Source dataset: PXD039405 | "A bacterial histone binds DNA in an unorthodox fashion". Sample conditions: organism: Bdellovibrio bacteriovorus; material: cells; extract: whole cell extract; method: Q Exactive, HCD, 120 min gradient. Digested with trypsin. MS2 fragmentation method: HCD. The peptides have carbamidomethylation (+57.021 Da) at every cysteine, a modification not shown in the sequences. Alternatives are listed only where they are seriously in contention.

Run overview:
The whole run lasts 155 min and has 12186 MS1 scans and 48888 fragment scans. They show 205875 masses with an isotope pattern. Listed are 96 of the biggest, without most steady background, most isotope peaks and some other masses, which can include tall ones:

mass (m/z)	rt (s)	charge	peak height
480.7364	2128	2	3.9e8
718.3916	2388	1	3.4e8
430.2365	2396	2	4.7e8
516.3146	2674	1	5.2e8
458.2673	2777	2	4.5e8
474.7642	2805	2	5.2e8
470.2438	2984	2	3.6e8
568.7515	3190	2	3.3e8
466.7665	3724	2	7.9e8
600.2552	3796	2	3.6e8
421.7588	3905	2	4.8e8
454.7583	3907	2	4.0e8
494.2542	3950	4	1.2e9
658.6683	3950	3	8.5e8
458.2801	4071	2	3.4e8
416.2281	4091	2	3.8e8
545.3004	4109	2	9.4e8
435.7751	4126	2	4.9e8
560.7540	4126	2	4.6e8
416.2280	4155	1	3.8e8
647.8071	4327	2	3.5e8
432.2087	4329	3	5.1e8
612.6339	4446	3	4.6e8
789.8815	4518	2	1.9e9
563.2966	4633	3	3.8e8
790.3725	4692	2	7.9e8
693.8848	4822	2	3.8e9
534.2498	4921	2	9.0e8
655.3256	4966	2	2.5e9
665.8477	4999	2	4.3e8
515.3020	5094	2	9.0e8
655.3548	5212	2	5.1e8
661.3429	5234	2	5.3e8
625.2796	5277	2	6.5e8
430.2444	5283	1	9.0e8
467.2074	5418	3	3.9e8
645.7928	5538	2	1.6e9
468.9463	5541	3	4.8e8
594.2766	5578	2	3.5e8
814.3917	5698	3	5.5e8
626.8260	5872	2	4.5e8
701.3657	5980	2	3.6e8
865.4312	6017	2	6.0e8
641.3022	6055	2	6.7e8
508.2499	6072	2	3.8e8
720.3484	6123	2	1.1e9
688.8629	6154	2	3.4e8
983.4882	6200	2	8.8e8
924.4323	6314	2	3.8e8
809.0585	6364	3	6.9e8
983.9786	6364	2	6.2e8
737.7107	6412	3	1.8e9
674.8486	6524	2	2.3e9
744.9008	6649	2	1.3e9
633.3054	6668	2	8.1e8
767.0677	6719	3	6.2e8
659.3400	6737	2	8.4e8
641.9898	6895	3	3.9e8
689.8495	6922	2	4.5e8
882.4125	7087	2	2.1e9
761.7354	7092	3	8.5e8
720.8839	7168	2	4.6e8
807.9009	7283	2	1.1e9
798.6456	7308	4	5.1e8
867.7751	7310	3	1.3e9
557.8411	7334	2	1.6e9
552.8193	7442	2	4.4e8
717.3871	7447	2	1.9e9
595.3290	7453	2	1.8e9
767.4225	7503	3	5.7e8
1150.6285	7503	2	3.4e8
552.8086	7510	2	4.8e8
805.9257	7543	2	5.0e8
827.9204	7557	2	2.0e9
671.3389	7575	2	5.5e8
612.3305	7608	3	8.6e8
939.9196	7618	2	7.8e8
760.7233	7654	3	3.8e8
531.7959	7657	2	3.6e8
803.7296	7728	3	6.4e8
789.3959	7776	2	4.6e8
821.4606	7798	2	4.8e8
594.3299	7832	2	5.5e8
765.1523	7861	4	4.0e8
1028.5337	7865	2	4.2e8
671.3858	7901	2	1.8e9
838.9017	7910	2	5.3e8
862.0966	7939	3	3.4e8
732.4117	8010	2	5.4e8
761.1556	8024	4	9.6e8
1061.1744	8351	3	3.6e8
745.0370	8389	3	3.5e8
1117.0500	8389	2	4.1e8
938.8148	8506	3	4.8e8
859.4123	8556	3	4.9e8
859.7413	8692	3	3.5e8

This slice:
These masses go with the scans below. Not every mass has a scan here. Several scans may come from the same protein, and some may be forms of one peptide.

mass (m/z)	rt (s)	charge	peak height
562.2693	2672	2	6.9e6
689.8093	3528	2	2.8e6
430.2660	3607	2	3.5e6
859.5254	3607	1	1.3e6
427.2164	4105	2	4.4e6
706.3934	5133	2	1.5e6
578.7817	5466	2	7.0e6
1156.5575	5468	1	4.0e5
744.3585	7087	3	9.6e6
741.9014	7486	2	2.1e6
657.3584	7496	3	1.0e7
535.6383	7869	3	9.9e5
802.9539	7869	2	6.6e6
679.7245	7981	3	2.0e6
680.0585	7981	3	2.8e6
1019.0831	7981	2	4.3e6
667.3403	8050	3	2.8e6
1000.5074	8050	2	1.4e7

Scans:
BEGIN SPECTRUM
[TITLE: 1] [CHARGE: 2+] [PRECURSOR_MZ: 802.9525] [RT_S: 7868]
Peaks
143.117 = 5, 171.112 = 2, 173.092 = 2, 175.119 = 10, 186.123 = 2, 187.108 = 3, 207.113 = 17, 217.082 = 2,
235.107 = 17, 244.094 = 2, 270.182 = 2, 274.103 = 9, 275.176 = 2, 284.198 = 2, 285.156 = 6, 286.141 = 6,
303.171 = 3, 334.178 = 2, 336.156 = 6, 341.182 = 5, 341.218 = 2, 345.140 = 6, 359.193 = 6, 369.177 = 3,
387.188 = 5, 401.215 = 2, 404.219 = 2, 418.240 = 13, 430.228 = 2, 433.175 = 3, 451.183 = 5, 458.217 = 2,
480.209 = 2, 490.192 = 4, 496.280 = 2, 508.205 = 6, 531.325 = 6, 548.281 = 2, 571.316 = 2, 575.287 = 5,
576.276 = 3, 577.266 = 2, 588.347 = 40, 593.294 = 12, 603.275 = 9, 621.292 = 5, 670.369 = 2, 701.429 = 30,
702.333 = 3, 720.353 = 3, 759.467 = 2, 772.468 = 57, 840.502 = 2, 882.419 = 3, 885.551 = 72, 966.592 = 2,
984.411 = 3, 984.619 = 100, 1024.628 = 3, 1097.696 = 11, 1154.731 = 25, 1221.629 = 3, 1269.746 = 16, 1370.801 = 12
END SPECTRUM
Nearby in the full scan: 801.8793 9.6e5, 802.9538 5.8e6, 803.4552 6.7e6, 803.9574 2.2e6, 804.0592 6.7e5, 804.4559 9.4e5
Identified fragments:
- y1+ +R, 175.119
- y4+ +GSV, 418.240
- y5+ +I, 531.325
- y6+ +G, 588.347
- y7+ +L, 701.429
- y8+ +A, 772.468
- y9+ +L, 885.551
- y10+ +V, 984.619
- y11+ +I, 1097.696
- y12+ +G, 1154.731
- y13+ +D, 1269.746
- y14+ +T, 1370.801
- b2+ +YA, 235.107
- b3+ +T, 336.156
- b4+ +D, 451.183
- b5+ +G, 508.205
- b6+ +I, 621.292
- b7+ +V, 720.353
- y4-NH3+, 401.215
- y6-NH3+, 571.316
- b4-H2O+, 433.175
- b5-H2O+, 490.192
- b6-H2O+, 603.275
- a2+, 207.113
- a5+, 480.209
- a6+, 593.294
- int. GI-CO, 143.117
- int. GI, 171.112
- int. AT, 173.092
- int. SV, 187.108
- int. TD, 217.082
- int. GIV, 270.182
- int. TDG, 274.103
- int. VLA, 284.198
- int. DGI, 286.141
- int. LGIG, 341.218
- int. ATDG, 345.140
- int. TDGI, 387.188
Peptide call: YATDGIVLALGIGSVR 99%
From: Hexapeptide transferase family protein (Bd1684, Q6MMF0)

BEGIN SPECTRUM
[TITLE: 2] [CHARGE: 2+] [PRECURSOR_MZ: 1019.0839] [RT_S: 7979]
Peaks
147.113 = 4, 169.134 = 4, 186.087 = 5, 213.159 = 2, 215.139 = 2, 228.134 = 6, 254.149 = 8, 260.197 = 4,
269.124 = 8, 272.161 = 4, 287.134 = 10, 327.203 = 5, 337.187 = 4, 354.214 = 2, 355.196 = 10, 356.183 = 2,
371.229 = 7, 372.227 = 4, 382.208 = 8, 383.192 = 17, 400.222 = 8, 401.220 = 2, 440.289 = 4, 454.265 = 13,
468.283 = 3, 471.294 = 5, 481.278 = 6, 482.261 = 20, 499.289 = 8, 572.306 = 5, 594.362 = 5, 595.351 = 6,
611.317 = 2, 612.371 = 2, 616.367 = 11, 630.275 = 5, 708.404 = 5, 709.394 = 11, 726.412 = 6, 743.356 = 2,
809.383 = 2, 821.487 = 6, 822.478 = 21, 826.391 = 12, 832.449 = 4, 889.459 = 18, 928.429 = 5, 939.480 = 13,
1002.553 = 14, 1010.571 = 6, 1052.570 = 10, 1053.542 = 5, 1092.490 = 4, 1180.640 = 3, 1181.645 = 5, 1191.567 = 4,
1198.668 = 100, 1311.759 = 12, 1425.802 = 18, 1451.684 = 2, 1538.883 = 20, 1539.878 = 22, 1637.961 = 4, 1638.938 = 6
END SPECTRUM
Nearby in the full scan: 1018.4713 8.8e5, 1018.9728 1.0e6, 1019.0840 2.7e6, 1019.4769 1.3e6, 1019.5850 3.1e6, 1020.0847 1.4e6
Identified fragments:
- y1+ +K, 147.113
- y2+ +L, 260.197
- y5+ +NEI, 616.367
- y7+ +TD, 832.449
- y8+ +G, 889.459
- y9+ +I, 1002.553
- y11+ +PV, 1198.668
- y12+ +I, 1311.759
- y13+ +N, 1425.802
- y14+ +L, 1538.883
- y15+ +V, 1637.961
- b2+ +QG, 186.087
- b3+ +T, 287.134
- b4+ +L, 400.222
- b5+ +V, 499.289
- b6+ +L, 612.371
- b7+ +N, 726.412
- y11-H2O+, 1180.640
- y11-NH3+, 1181.645
- b3-H2O+, 269.124
- b4-H2O+, 382.208
- b4-NH3+, 383.192
- b5-H2O+, 481.278
- b5-NH3+, 482.261
- b6-H2O+, 594.362
- b6-NH3+, 595.351
- b7-H2O+, 708.404
- b7-NH3+, 709.394
- b8-H2O+, 821.487
- b8-NH3+, 822.478
- a4+, 372.227
- a5+, 471.294
- p-NH3++, 1010.571
- int. LV, 213.159
- int. TL, 215.139
- int. LN, 228.134
- int. GTL-H2O, 254.149
- int. GTL, 272.161
- int. VLN, 327.203
- int. GTLV, 371.229
- int. LVLN, 440.289
- int. PVIGT, 468.283
- y14+ isotope, 1539.878
Peptide call: QGTLVLNIPVIGTDNEILK 99%
From: Hexapeptide transferase family protein (Bd1684, Q6MMF0)

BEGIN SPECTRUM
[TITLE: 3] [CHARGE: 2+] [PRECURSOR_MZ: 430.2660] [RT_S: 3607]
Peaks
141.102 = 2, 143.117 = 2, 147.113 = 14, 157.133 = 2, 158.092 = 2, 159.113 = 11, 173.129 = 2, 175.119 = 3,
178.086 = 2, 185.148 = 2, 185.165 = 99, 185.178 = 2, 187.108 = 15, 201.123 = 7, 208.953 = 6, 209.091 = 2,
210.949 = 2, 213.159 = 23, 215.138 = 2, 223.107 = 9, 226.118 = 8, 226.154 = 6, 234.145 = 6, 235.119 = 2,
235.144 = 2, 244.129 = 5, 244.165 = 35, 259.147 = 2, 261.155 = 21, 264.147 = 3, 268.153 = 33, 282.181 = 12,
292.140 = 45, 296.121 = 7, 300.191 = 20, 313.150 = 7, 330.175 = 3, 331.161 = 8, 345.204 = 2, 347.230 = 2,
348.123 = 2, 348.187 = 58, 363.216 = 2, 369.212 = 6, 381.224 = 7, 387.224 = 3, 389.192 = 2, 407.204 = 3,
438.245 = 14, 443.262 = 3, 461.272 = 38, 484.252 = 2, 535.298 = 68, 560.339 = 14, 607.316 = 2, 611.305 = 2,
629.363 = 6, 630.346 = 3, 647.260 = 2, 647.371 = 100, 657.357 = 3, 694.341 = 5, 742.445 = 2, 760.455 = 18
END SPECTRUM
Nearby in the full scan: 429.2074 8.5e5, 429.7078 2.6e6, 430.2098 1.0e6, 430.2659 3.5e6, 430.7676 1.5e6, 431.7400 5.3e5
Identified fragments:
- y1+ +K, 147.113
- y2+ +N, 261.155
- y3+ +S, 348.187
- y4+ +I, 461.272
- y5+ +V, 560.339
- y6+ +S, 647.371
- y7+ +L, 760.455
- b2+ +VL, 213.159
- b3+ +S, 300.191
- y2-NH3+, 244.129
- y3-H2O+, 330.175
- y3-NH3+, 331.161
- y4-H2O+, 443.262
- y6-H2O+, 629.363
- y6-NH3+, 630.346
- y7-H2O+, 742.445
- b3-H2O+, 282.181
- a2+, 185.165
- int. SV-CO, 159.113
- int. LS-CO, 173.129
- int. SV, 187.108
- int. LS, 201.123
- int. SVIS, 387.224
Peptide call: VLSVISNK 99%
From: S1/P1 Nuclease (Bd0441, Q6MQM4)

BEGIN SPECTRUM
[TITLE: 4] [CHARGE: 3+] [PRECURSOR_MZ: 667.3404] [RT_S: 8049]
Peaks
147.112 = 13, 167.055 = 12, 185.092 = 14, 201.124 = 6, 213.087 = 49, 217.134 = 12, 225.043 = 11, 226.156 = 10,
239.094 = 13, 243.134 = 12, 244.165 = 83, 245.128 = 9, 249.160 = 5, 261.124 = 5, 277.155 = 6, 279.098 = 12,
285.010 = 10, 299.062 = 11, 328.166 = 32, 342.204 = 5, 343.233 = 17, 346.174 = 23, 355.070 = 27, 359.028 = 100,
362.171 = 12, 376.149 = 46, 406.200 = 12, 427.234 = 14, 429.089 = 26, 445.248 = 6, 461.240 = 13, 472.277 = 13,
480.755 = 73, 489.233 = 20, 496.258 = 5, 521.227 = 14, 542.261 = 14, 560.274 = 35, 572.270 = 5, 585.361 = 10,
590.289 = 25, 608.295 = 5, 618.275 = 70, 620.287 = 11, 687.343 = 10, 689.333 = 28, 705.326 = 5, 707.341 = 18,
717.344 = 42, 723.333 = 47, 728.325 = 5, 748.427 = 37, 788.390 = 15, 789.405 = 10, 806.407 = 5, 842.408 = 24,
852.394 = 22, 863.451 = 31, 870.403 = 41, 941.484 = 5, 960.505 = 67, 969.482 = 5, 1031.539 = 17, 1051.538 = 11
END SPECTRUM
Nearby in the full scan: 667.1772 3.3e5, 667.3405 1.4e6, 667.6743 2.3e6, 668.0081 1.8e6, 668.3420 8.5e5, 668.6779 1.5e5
Identified fragments:
- y1+ +K, 147.112
- y2+ +P, 244.165
- y3+ +V, 343.233
- y4+ +E, 472.277
- y5+ +I, 585.361
- y6+ +Y, 748.427
- y7+ +D, 863.451
- y8+ +P, 960.505
- y8++, 480.755
- y9+ +A, 1031.539
- b2+ +YP, 261.124
- b6+, 723.333
- b7+ +F, 870.403
- b8+ +V, 969.482
- y2-H2O+, 226.156
- y14-NH3++, 788.390
- b6-H2O+, 705.326
- b7-H2O+, 852.394
- a7+, 842.408
- int. PFT-H2O, 328.166
- int. IEV, 342.204
- int. PFT, 346.174
- int. VDF, 362.171
- int. PDY, 376.149
- int. YIE, 406.200
- int. VDFV, 461.240
- int. PDYI, 489.233
- int. DYIE, 521.227
- int. PFTVD, 560.274
- int. PDYIE, 618.275
- int. PFTVDF, 707.341
- int. PDYIEV, 717.344
Peptide call: YPFTVDFVAPDYIEVPK 99%
From: S1/P1 Nuclease (Bd0441, Q6MQM4)

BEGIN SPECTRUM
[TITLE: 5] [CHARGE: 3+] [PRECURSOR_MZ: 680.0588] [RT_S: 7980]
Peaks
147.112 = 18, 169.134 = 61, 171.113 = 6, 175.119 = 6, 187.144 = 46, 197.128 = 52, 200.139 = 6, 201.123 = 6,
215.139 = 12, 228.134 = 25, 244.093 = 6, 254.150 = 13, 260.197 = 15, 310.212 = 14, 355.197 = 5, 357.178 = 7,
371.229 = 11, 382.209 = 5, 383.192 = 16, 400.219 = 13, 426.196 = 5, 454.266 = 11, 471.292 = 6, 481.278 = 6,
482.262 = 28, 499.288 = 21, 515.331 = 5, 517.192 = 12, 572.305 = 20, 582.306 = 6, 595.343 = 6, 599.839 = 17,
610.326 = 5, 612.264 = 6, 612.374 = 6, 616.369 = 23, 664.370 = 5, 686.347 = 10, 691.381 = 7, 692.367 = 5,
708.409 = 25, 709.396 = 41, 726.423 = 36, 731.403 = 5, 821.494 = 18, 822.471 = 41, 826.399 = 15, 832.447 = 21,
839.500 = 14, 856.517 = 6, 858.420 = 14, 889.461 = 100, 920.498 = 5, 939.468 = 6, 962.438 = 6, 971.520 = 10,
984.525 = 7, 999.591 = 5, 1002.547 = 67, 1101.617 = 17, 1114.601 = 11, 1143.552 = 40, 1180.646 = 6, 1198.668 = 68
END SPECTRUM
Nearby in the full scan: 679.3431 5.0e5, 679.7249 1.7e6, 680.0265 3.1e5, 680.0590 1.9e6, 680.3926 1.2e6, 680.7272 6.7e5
Identified fragments:
- y1+ +K, 147.112
- y2+ +L, 260.197
- y3++ +I, 187.144
- y5+ +NE, 616.369
- y6+ +D, 731.403
- y7+ +T, 832.447
- y8+ +G, 889.461
- y9+ +I, 1002.547
- y10+ +V, 1101.617
- y11+ +P, 1198.668
- y11++, 599.839
- b4+, 400.219
- b5+ +V, 499.288
- b6+ +L, 612.374
- b7+ +N, 726.423
- b8+ +I, 839.500
- y9-H2O+, 984.525
- y11-H2O+, 1180.646
- b4-H2O+, 382.209
- b4-NH3+, 383.192
- b5-H2O+, 481.278
- b5-NH3+, 482.262
- b6-NH3+, 595.343
- b7-H2O+, 708.409
- b7-NH3+, 709.396
- b8-H2O+, 821.494
- b8-NH3+, 822.471
- a5+, 471.292
- int. PV-CO, 169.134
- int. IG, 171.113
- int. PV, 197.128
- int. LN-CO, 200.139
- int. TL, 215.139
- int. LN, 228.134
- int. NE, 244.093
- int. IPV, 310.212
- int. NEI, 357.178
- int. GTLV, 371.229
Peptide call: QGTLVLNIPVIGTDNEILK at M+1 99%
From: Hexapeptide transferase family protein (Bd1684, Q6MMF0)

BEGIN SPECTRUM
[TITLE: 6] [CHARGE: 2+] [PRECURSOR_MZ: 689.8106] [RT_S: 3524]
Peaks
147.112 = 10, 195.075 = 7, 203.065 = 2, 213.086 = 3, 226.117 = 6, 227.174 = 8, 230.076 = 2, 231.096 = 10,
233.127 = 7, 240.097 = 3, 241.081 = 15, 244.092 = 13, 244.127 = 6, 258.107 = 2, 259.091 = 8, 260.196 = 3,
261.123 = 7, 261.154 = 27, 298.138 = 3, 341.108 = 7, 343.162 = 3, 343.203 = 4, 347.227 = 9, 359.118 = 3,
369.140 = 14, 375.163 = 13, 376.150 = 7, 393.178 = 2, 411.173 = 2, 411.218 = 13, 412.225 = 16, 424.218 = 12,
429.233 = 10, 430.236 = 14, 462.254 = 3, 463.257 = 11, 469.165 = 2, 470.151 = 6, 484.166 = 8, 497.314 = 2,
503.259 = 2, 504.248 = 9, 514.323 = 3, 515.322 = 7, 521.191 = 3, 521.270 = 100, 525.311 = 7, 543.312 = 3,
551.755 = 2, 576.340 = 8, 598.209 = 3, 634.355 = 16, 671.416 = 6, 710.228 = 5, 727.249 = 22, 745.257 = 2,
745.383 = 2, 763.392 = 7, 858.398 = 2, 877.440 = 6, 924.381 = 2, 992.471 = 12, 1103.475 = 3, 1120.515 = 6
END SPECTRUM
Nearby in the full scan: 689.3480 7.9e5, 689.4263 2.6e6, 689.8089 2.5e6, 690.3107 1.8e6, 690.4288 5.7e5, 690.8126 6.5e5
Identified fragments:
- y1+ +K, 147.112
- y2+ +N, 261.154
- y3+ +Y, 424.218
- y4+ +P, 521.270
- y5+ +L, 634.355
- y6+ +E, 763.392
- y7+ +N, 877.440
- y8+ +D, 992.471
- y9+ +Q, 1120.515
- b2+ +EE, 259.091
- b6+, 745.257
- y2-NH3+, 244.127
- y4-H2O+, 503.259
- y4-NH3+, 504.248
- y6-H2O+, 745.383
- y9-H2O++, 551.755
- b2-H2O+, 241.081
- b3-H2O+, 369.140
- b4-H2O+, 484.166
- b5-H2O+, 598.209
- b6-H2O+, 727.249
- a2+, 231.096
- int. DN, 230.076
- int. PY-CO, 233.127
- int. EQ-H2O, 240.097
- int. QD, 244.092
- int. EQ, 258.107
- int. PY, 261.123
- int. DNE-H2O, 341.108
- int. DNE, 359.118
- int. PYN, 375.163
Peptide call: EEQDNELPYNK 99%
From: S1/P1 Nuclease (Bd0441, Q6MQM4)

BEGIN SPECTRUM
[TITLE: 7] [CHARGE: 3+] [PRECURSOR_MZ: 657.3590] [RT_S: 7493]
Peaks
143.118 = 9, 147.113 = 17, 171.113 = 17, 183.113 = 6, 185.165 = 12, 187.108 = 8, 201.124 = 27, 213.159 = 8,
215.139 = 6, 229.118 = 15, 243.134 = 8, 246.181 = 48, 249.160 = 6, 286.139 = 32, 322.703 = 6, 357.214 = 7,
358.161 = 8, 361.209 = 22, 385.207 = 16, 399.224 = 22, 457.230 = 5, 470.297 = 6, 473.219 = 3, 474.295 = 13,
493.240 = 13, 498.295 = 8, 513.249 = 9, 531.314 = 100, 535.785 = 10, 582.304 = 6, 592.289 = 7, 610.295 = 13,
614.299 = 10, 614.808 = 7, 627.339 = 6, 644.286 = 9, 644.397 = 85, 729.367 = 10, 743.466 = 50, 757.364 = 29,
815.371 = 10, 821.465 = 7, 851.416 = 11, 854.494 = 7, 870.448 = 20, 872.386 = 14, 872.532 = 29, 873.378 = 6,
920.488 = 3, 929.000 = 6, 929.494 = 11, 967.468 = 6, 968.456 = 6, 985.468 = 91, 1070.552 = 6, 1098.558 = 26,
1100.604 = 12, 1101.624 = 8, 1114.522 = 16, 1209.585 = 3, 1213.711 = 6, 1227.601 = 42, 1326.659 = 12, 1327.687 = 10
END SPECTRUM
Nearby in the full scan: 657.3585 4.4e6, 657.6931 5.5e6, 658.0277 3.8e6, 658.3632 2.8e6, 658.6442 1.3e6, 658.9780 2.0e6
Identified fragments:
- y1+ +K, 147.113
- y2+ +V, 246.181
- y3+ +D, 361.209
- y4+ +L, 474.295
- y5+ +G, 531.314
- y6+ +I, 644.397
- y6++, 322.703
- y7+ +V, 743.466
- y11+, 1213.711
- y17++, 929.000
- b2+ +LG, 171.113
- b6+, 610.295
- b7+ +F, 757.364
- b8+ +I, 870.448
- b9+ +D, 985.468
- b9++, 493.240
- b10+ +I, 1098.558
- b11+ +E, 1227.601
- b11++, 614.299
- b12+ +V, 1326.659
- y8-H2O+, 854.494
- b6-H2O+, 592.289
- b9-H2O+, 967.468
- b9-NH3+, 968.456
- b11-H2O+, 1209.585
- a2+, 143.118
- a7+, 729.367
- int. VI-CO, 185.165
- int. ID-CO, 201.124
- int. VI, 213.159
- int. IE-CO, 215.139
- int. ID, 229.118
- int. IE, 243.134
- int. GLD, 286.139
- int. DIE, 358.161
- int. GLDV, 385.207
- int. EVIG, 399.224
- int. DIEV, 457.230
- int. HFID, 513.249
- y17++ isotope, 929.494
Peptide call: LGNSTHFIDIEVIGLDVK 99%
From: S1/P1 Nuclease (Bd0441, Q6MQM4)

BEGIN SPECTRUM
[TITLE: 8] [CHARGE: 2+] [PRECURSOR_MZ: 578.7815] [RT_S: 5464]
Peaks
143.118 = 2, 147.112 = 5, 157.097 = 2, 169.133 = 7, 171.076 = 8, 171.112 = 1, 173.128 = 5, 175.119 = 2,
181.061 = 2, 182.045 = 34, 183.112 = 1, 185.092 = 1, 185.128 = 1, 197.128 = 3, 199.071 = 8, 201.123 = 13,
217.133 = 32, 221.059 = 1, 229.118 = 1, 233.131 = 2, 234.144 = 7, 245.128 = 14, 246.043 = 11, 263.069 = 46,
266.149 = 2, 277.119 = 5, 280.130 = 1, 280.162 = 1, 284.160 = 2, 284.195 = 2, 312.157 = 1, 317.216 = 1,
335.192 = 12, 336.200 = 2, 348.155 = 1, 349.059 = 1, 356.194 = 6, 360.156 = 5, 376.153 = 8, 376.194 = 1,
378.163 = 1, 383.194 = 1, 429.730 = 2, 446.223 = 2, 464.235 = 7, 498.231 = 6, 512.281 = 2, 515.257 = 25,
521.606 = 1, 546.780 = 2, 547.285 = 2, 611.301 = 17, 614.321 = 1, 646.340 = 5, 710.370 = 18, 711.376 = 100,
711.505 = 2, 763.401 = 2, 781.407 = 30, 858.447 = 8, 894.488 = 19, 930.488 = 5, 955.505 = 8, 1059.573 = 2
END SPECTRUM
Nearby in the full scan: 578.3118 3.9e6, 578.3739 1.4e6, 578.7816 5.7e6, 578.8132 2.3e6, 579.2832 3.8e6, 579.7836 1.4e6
Identified fragments:
- y1+ +K, 147.112
- y2+ +S, 234.144
- y3+ +T, 335.192
- y4+ +E, 464.235
- y5+ +F, 611.301
- y6+ +V, 710.370
- y7+ +A, 781.407
- y8+ +I, 894.488
- b2+ +DM[Oxidation], 263.069
- b3+ +I, 376.153
- y4-H2O+, 446.223
- y7-H2O+, 763.401
- b2-CH4SO+, 199.071
- b3-CH4SO+, 312.157
- b4-CH4SO+, 383.194
- a3+, 348.155
- p-CH4SO++, 546.780
- int. IAV, 284.195
- int. FET-H2O, 360.156
- int. FET, 378.163
- p-CH4SO++ isotope, 547.285
Peptide call: DM[Oxidation]IAVFETSK 99%
From: Peptidyl-prolyl cis-trans isomerase (ppiA, Q6MRB4)

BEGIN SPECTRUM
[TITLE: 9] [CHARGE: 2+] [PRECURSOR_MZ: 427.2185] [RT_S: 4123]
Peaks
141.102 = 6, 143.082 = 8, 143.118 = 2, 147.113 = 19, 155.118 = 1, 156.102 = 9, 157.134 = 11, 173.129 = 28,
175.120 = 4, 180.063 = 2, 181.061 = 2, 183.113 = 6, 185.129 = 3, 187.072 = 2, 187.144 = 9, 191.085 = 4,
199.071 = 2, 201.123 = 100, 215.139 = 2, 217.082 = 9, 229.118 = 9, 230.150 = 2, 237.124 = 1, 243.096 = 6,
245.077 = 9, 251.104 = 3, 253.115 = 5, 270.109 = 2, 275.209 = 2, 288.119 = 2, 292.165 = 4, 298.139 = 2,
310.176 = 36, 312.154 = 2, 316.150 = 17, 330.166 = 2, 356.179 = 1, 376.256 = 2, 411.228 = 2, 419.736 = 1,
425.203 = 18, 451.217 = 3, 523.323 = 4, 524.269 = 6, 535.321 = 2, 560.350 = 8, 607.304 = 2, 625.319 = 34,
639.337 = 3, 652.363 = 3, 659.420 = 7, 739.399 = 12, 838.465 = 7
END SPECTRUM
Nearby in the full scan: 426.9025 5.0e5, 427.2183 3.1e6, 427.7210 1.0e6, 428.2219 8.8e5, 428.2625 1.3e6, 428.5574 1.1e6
Identified fragments:
- y1+ +K, 147.113
- y2+ +Y, 310.176
- y3+ +D, 425.203
- y4+ +V, 524.269
- y5+ +T, 625.319
- b2+ +DI, 229.118
- b3+ +T, 330.166
- y2-H2O+, 292.165
- y5-H2O+, 607.304
- b3-H2O+, 312.154
- b4-H2O+, 411.228
- a2+, 201.123
- int. IT-CO, 187.144
- int. IT, 215.139
- int. TVD-H2O, 298.139
- int. TVD, 316.150
Peptide call: DITVDYK 98%
From: S1/P1 Nuclease (Bd0441, Q6MQM4)

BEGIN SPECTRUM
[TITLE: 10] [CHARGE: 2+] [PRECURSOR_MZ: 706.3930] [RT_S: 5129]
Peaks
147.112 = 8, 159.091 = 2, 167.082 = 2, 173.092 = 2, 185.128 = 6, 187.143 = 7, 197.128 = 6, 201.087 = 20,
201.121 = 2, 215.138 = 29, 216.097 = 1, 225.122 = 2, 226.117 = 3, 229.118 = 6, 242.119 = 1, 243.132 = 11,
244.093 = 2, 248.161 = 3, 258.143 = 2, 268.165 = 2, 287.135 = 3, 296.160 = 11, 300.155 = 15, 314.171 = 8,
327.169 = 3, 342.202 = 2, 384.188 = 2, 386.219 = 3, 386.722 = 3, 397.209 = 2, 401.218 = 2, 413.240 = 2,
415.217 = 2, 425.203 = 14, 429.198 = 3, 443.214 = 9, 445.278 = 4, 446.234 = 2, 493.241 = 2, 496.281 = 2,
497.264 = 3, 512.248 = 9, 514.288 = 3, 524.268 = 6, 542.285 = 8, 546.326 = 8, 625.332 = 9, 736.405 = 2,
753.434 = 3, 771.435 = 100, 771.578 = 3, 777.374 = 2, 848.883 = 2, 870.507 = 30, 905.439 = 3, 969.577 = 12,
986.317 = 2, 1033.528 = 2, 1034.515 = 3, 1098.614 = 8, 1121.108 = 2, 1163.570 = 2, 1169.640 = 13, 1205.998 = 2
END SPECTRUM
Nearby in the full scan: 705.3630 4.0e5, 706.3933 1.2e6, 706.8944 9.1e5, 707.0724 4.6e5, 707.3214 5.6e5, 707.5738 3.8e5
Identified fragments:
- y1+ +K, 147.112
- y4+ +GQI, 445.278
- y5+ +T, 546.326
- y7+ +PQ, 771.435
- y7++, 386.219
- y8+ +V, 870.507
- y9+ +V, 969.577
- y10+ +E, 1098.614
- y11+ +A, 1169.640
- b2+ +EL, 243.132
- b3+ +A, 314.171
- b4+ +E, 443.214
- b5+ +V, 542.285
- y7-H2O+, 753.434
- b2-H2O+, 225.122
- b3-H2O+, 296.160
- b4-H2O+, 425.203
- b5-H2O+, 524.268
- a2+, 215.138
- a4+, 415.217
- a5+, 514.288
- int. AE-CO, 173.092
- int. LA, 185.128
- int. VP, 197.128
- int. AE, 201.087
- int. EV-CO, 201.121
- int. PQ, 226.117
- int. EV, 229.118
- int. QTG, 287.135
- int. AEV, 300.155
- int. PQT, 327.169
- int. PQTG, 384.188
- int. LAEV, 413.240
- int. PQTGQ, 512.248
- int. PQTGQI, 625.332
Peptide call: ELAEVVPQTGQIK 99%
From: Uncharacterized protein (Bd3907, Q6MGL8)

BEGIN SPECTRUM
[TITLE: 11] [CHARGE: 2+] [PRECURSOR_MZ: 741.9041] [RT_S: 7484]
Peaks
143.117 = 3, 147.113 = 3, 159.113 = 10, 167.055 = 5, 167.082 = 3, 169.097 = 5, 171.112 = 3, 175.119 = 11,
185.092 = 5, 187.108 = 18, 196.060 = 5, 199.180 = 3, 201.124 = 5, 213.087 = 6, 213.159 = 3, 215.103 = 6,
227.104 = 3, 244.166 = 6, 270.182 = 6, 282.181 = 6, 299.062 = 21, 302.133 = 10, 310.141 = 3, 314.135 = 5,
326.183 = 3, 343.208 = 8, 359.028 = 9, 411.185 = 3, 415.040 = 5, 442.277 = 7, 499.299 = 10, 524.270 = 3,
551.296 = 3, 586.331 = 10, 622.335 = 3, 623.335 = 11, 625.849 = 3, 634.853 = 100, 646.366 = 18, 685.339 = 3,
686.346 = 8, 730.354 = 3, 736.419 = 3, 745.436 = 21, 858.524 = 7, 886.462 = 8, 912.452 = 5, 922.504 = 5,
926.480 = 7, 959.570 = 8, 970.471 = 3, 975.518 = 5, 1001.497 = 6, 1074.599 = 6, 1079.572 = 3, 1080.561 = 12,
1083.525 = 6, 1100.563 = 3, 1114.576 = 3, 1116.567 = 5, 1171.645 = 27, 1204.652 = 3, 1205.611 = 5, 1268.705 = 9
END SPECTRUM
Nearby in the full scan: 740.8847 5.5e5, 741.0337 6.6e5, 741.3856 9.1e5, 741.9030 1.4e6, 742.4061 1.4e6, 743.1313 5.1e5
Identified fragments:
- y1+ +R, 175.119
- y3+ +PA, 343.208
- y4+ +V, 442.277
- y5+ +G, 499.299
- y6+ +F, 646.366
- y7+ +V, 745.436
- y8+ +I, 858.524
- y9+ +T, 959.570
- y10+ +D, 1074.599
- y11+ +P, 1171.645
- y11++, 586.331
- y12+ +P, 1268.705
- y12++, 634.853
- b2+ +DV, 215.103
- y3-NH3+, 326.183
- y12-H2O++, 625.849
- a2+, 187.108
- int. PA, 169.097
- int. PD-CO, 185.092
- int. PD, 213.087
- int. IV, 213.159
- int. PPD, 310.141
- int. PDT, 314.135
- int. PPDT, 411.185
- int. PPDTI, 524.270
Peptide call: DVPPDTIVFGVPAR 99%
From: Hexapeptide transferase family protein (Bd1684, Q6MMF0)

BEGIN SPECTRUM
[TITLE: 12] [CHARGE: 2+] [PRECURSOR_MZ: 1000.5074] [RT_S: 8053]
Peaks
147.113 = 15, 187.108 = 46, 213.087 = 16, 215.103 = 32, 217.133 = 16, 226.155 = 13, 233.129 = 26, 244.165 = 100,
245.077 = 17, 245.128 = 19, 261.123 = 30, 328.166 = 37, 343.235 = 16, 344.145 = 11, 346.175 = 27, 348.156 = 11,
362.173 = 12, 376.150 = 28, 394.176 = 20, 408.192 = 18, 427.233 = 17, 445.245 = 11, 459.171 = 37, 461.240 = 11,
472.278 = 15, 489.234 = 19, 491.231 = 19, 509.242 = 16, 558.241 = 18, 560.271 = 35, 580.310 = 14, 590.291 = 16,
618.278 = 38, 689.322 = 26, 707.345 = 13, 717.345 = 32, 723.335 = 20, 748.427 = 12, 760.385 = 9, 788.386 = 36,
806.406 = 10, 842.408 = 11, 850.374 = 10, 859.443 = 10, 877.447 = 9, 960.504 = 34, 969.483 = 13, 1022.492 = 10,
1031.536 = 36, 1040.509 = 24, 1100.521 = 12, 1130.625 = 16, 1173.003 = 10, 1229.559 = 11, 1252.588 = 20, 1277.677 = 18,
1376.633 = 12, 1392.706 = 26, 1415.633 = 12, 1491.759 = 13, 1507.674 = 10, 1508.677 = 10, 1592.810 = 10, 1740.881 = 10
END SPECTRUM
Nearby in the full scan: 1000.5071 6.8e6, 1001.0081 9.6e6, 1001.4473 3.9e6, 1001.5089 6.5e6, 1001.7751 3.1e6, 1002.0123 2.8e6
The same neutral mass as scan 4, at another charge and at about the same time. Shared peaks include scan 4's b8+, y1+, y2+, y3+, y4+, y6+, y8+ and y9+.
Identified fragments:
- y1+ +K, 147.113
- y2+ +P, 244.165
- y3+ +V, 343.235
- y4+ +E, 472.278
- y6+ +YI, 748.427
- y8+ +PD, 960.504
- y9+ +A, 1031.536
- y10+ +V, 1130.625
- y11+ +F, 1277.677
- y12+ +D, 1392.706
- y13+ +V, 1491.759
- y14+ +T, 1592.810
- b2+ +YP, 261.123
- b3+ +F, 408.192
- b4+ +T, 509.242
- b6+ +VD, 723.335
- b8+ +FV, 969.483
- b9+ +A, 1040.509
- b11+ +PD, 1252.588
- b12+ +Y, 1415.633
- y2-H2O+, 226.155
- b4-H2O+, 491.231
- b5-H2O+, 590.291
- b9-H2O+, 1022.492
- a2+, 233.129
- int. PD, 213.087
- int. PF-CO, 217.133
- int. PF, 245.128
- int. PFT-H2O, 328.166
- int. PFT, 346.175
- int. VDF, 362.173
- int. PDY, 376.150
- int. PFTV, 445.245
- int. VDFV, 461.240
- int. PDYI, 489.234
- int. PFTVD, 560.271
- int. PDYIE, 618.278
- int. PFTVDF, 707.345
- int. PDYIEV, 717.345
Peptide call: YPFTVDFVAPDYIEVPK 99%
From: S1/P1 Nuclease (Bd0441, Q6MQM4)
Likely also present: DVEDVVSEDYTELMFEHIENNVSCK/3 at m/z 1001.11, with b2+ 215.103, b3+ 344.145, y3+ 394.176, b4+ 459.171, b5+ 558.241, y7+ 850.374, y9+ 1100.521, y10+ 1229.559, y11+ 1376.633, y12+ 1507.674

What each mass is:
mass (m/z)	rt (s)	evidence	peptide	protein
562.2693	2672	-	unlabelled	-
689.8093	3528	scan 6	EEQDNELPYNK	S1/P1 Nuclease (Q6MQM4)
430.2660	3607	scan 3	VLSVISNK	S1/P1 Nuclease (Q6MQM4)
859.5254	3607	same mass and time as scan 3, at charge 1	VLSVISNK	S1/P1 Nuclease (Q6MQM4)
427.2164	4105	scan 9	DITVDYK	S1/P1 Nuclease (Q6MQM4)
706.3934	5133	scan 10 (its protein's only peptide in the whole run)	ELAEVVPQTGQIK	Uncharacterized protein (Q6MGL8) (rests on one peptide)
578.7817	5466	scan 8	DM[Oxidation]IAVFETSK	ppiA
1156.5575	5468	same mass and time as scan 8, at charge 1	DM[Oxidation]IAVFETSK	ppiA
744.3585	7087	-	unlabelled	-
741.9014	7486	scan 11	DVPPDTIVFGVPAR	Hexapeptide transferase family protein (Q6MMF0)
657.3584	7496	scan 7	LGNSTHFIDIEVIGLDVK	S1/P1 Nuclease (Q6MQM4)
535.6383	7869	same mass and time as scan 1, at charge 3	YATDGIVLALGIGSVR	Hexapeptide transferase family protein (Q6MMF0)
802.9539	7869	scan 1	YATDGIVLALGIGSVR	Hexapeptide transferase family protein (Q6MMF0)
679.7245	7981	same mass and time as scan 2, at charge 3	QGTLVLNIPVIGTDNEILK	Hexapeptide transferase family protein (Q6MMF0)
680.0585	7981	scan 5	QGTLVLNIPVIGTDNEILK at M+1	Hexapeptide transferase family protein (Q6MMF0)
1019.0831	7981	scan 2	QGTLVLNIPVIGTDNEILK	Hexapeptide transferase family protein (Q6MMF0)
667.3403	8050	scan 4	YPFTVDFVAPDYIEVPK	S1/P1 Nuclease (Q6MQM4)
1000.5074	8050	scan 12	YPFTVDFVAPDYIEVPK	S1/P1 Nuclease (Q6MQM4)

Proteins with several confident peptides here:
- Scans 1, 2, 5 and 11: 3 peptides of Hexapeptide transferase family protein (Bd1684, Q6MMF0). These scans cover residues 40-74 and 196-209 of its 219 residues.
- Scans 3, 4, 6, 7, 9 and 12: 5 peptides of S1/P1 Nuclease (Bd0441, Q6MQM4). These scans cover residues 72-96, 155-165, 248-255 and 335-351 of its 356 residues.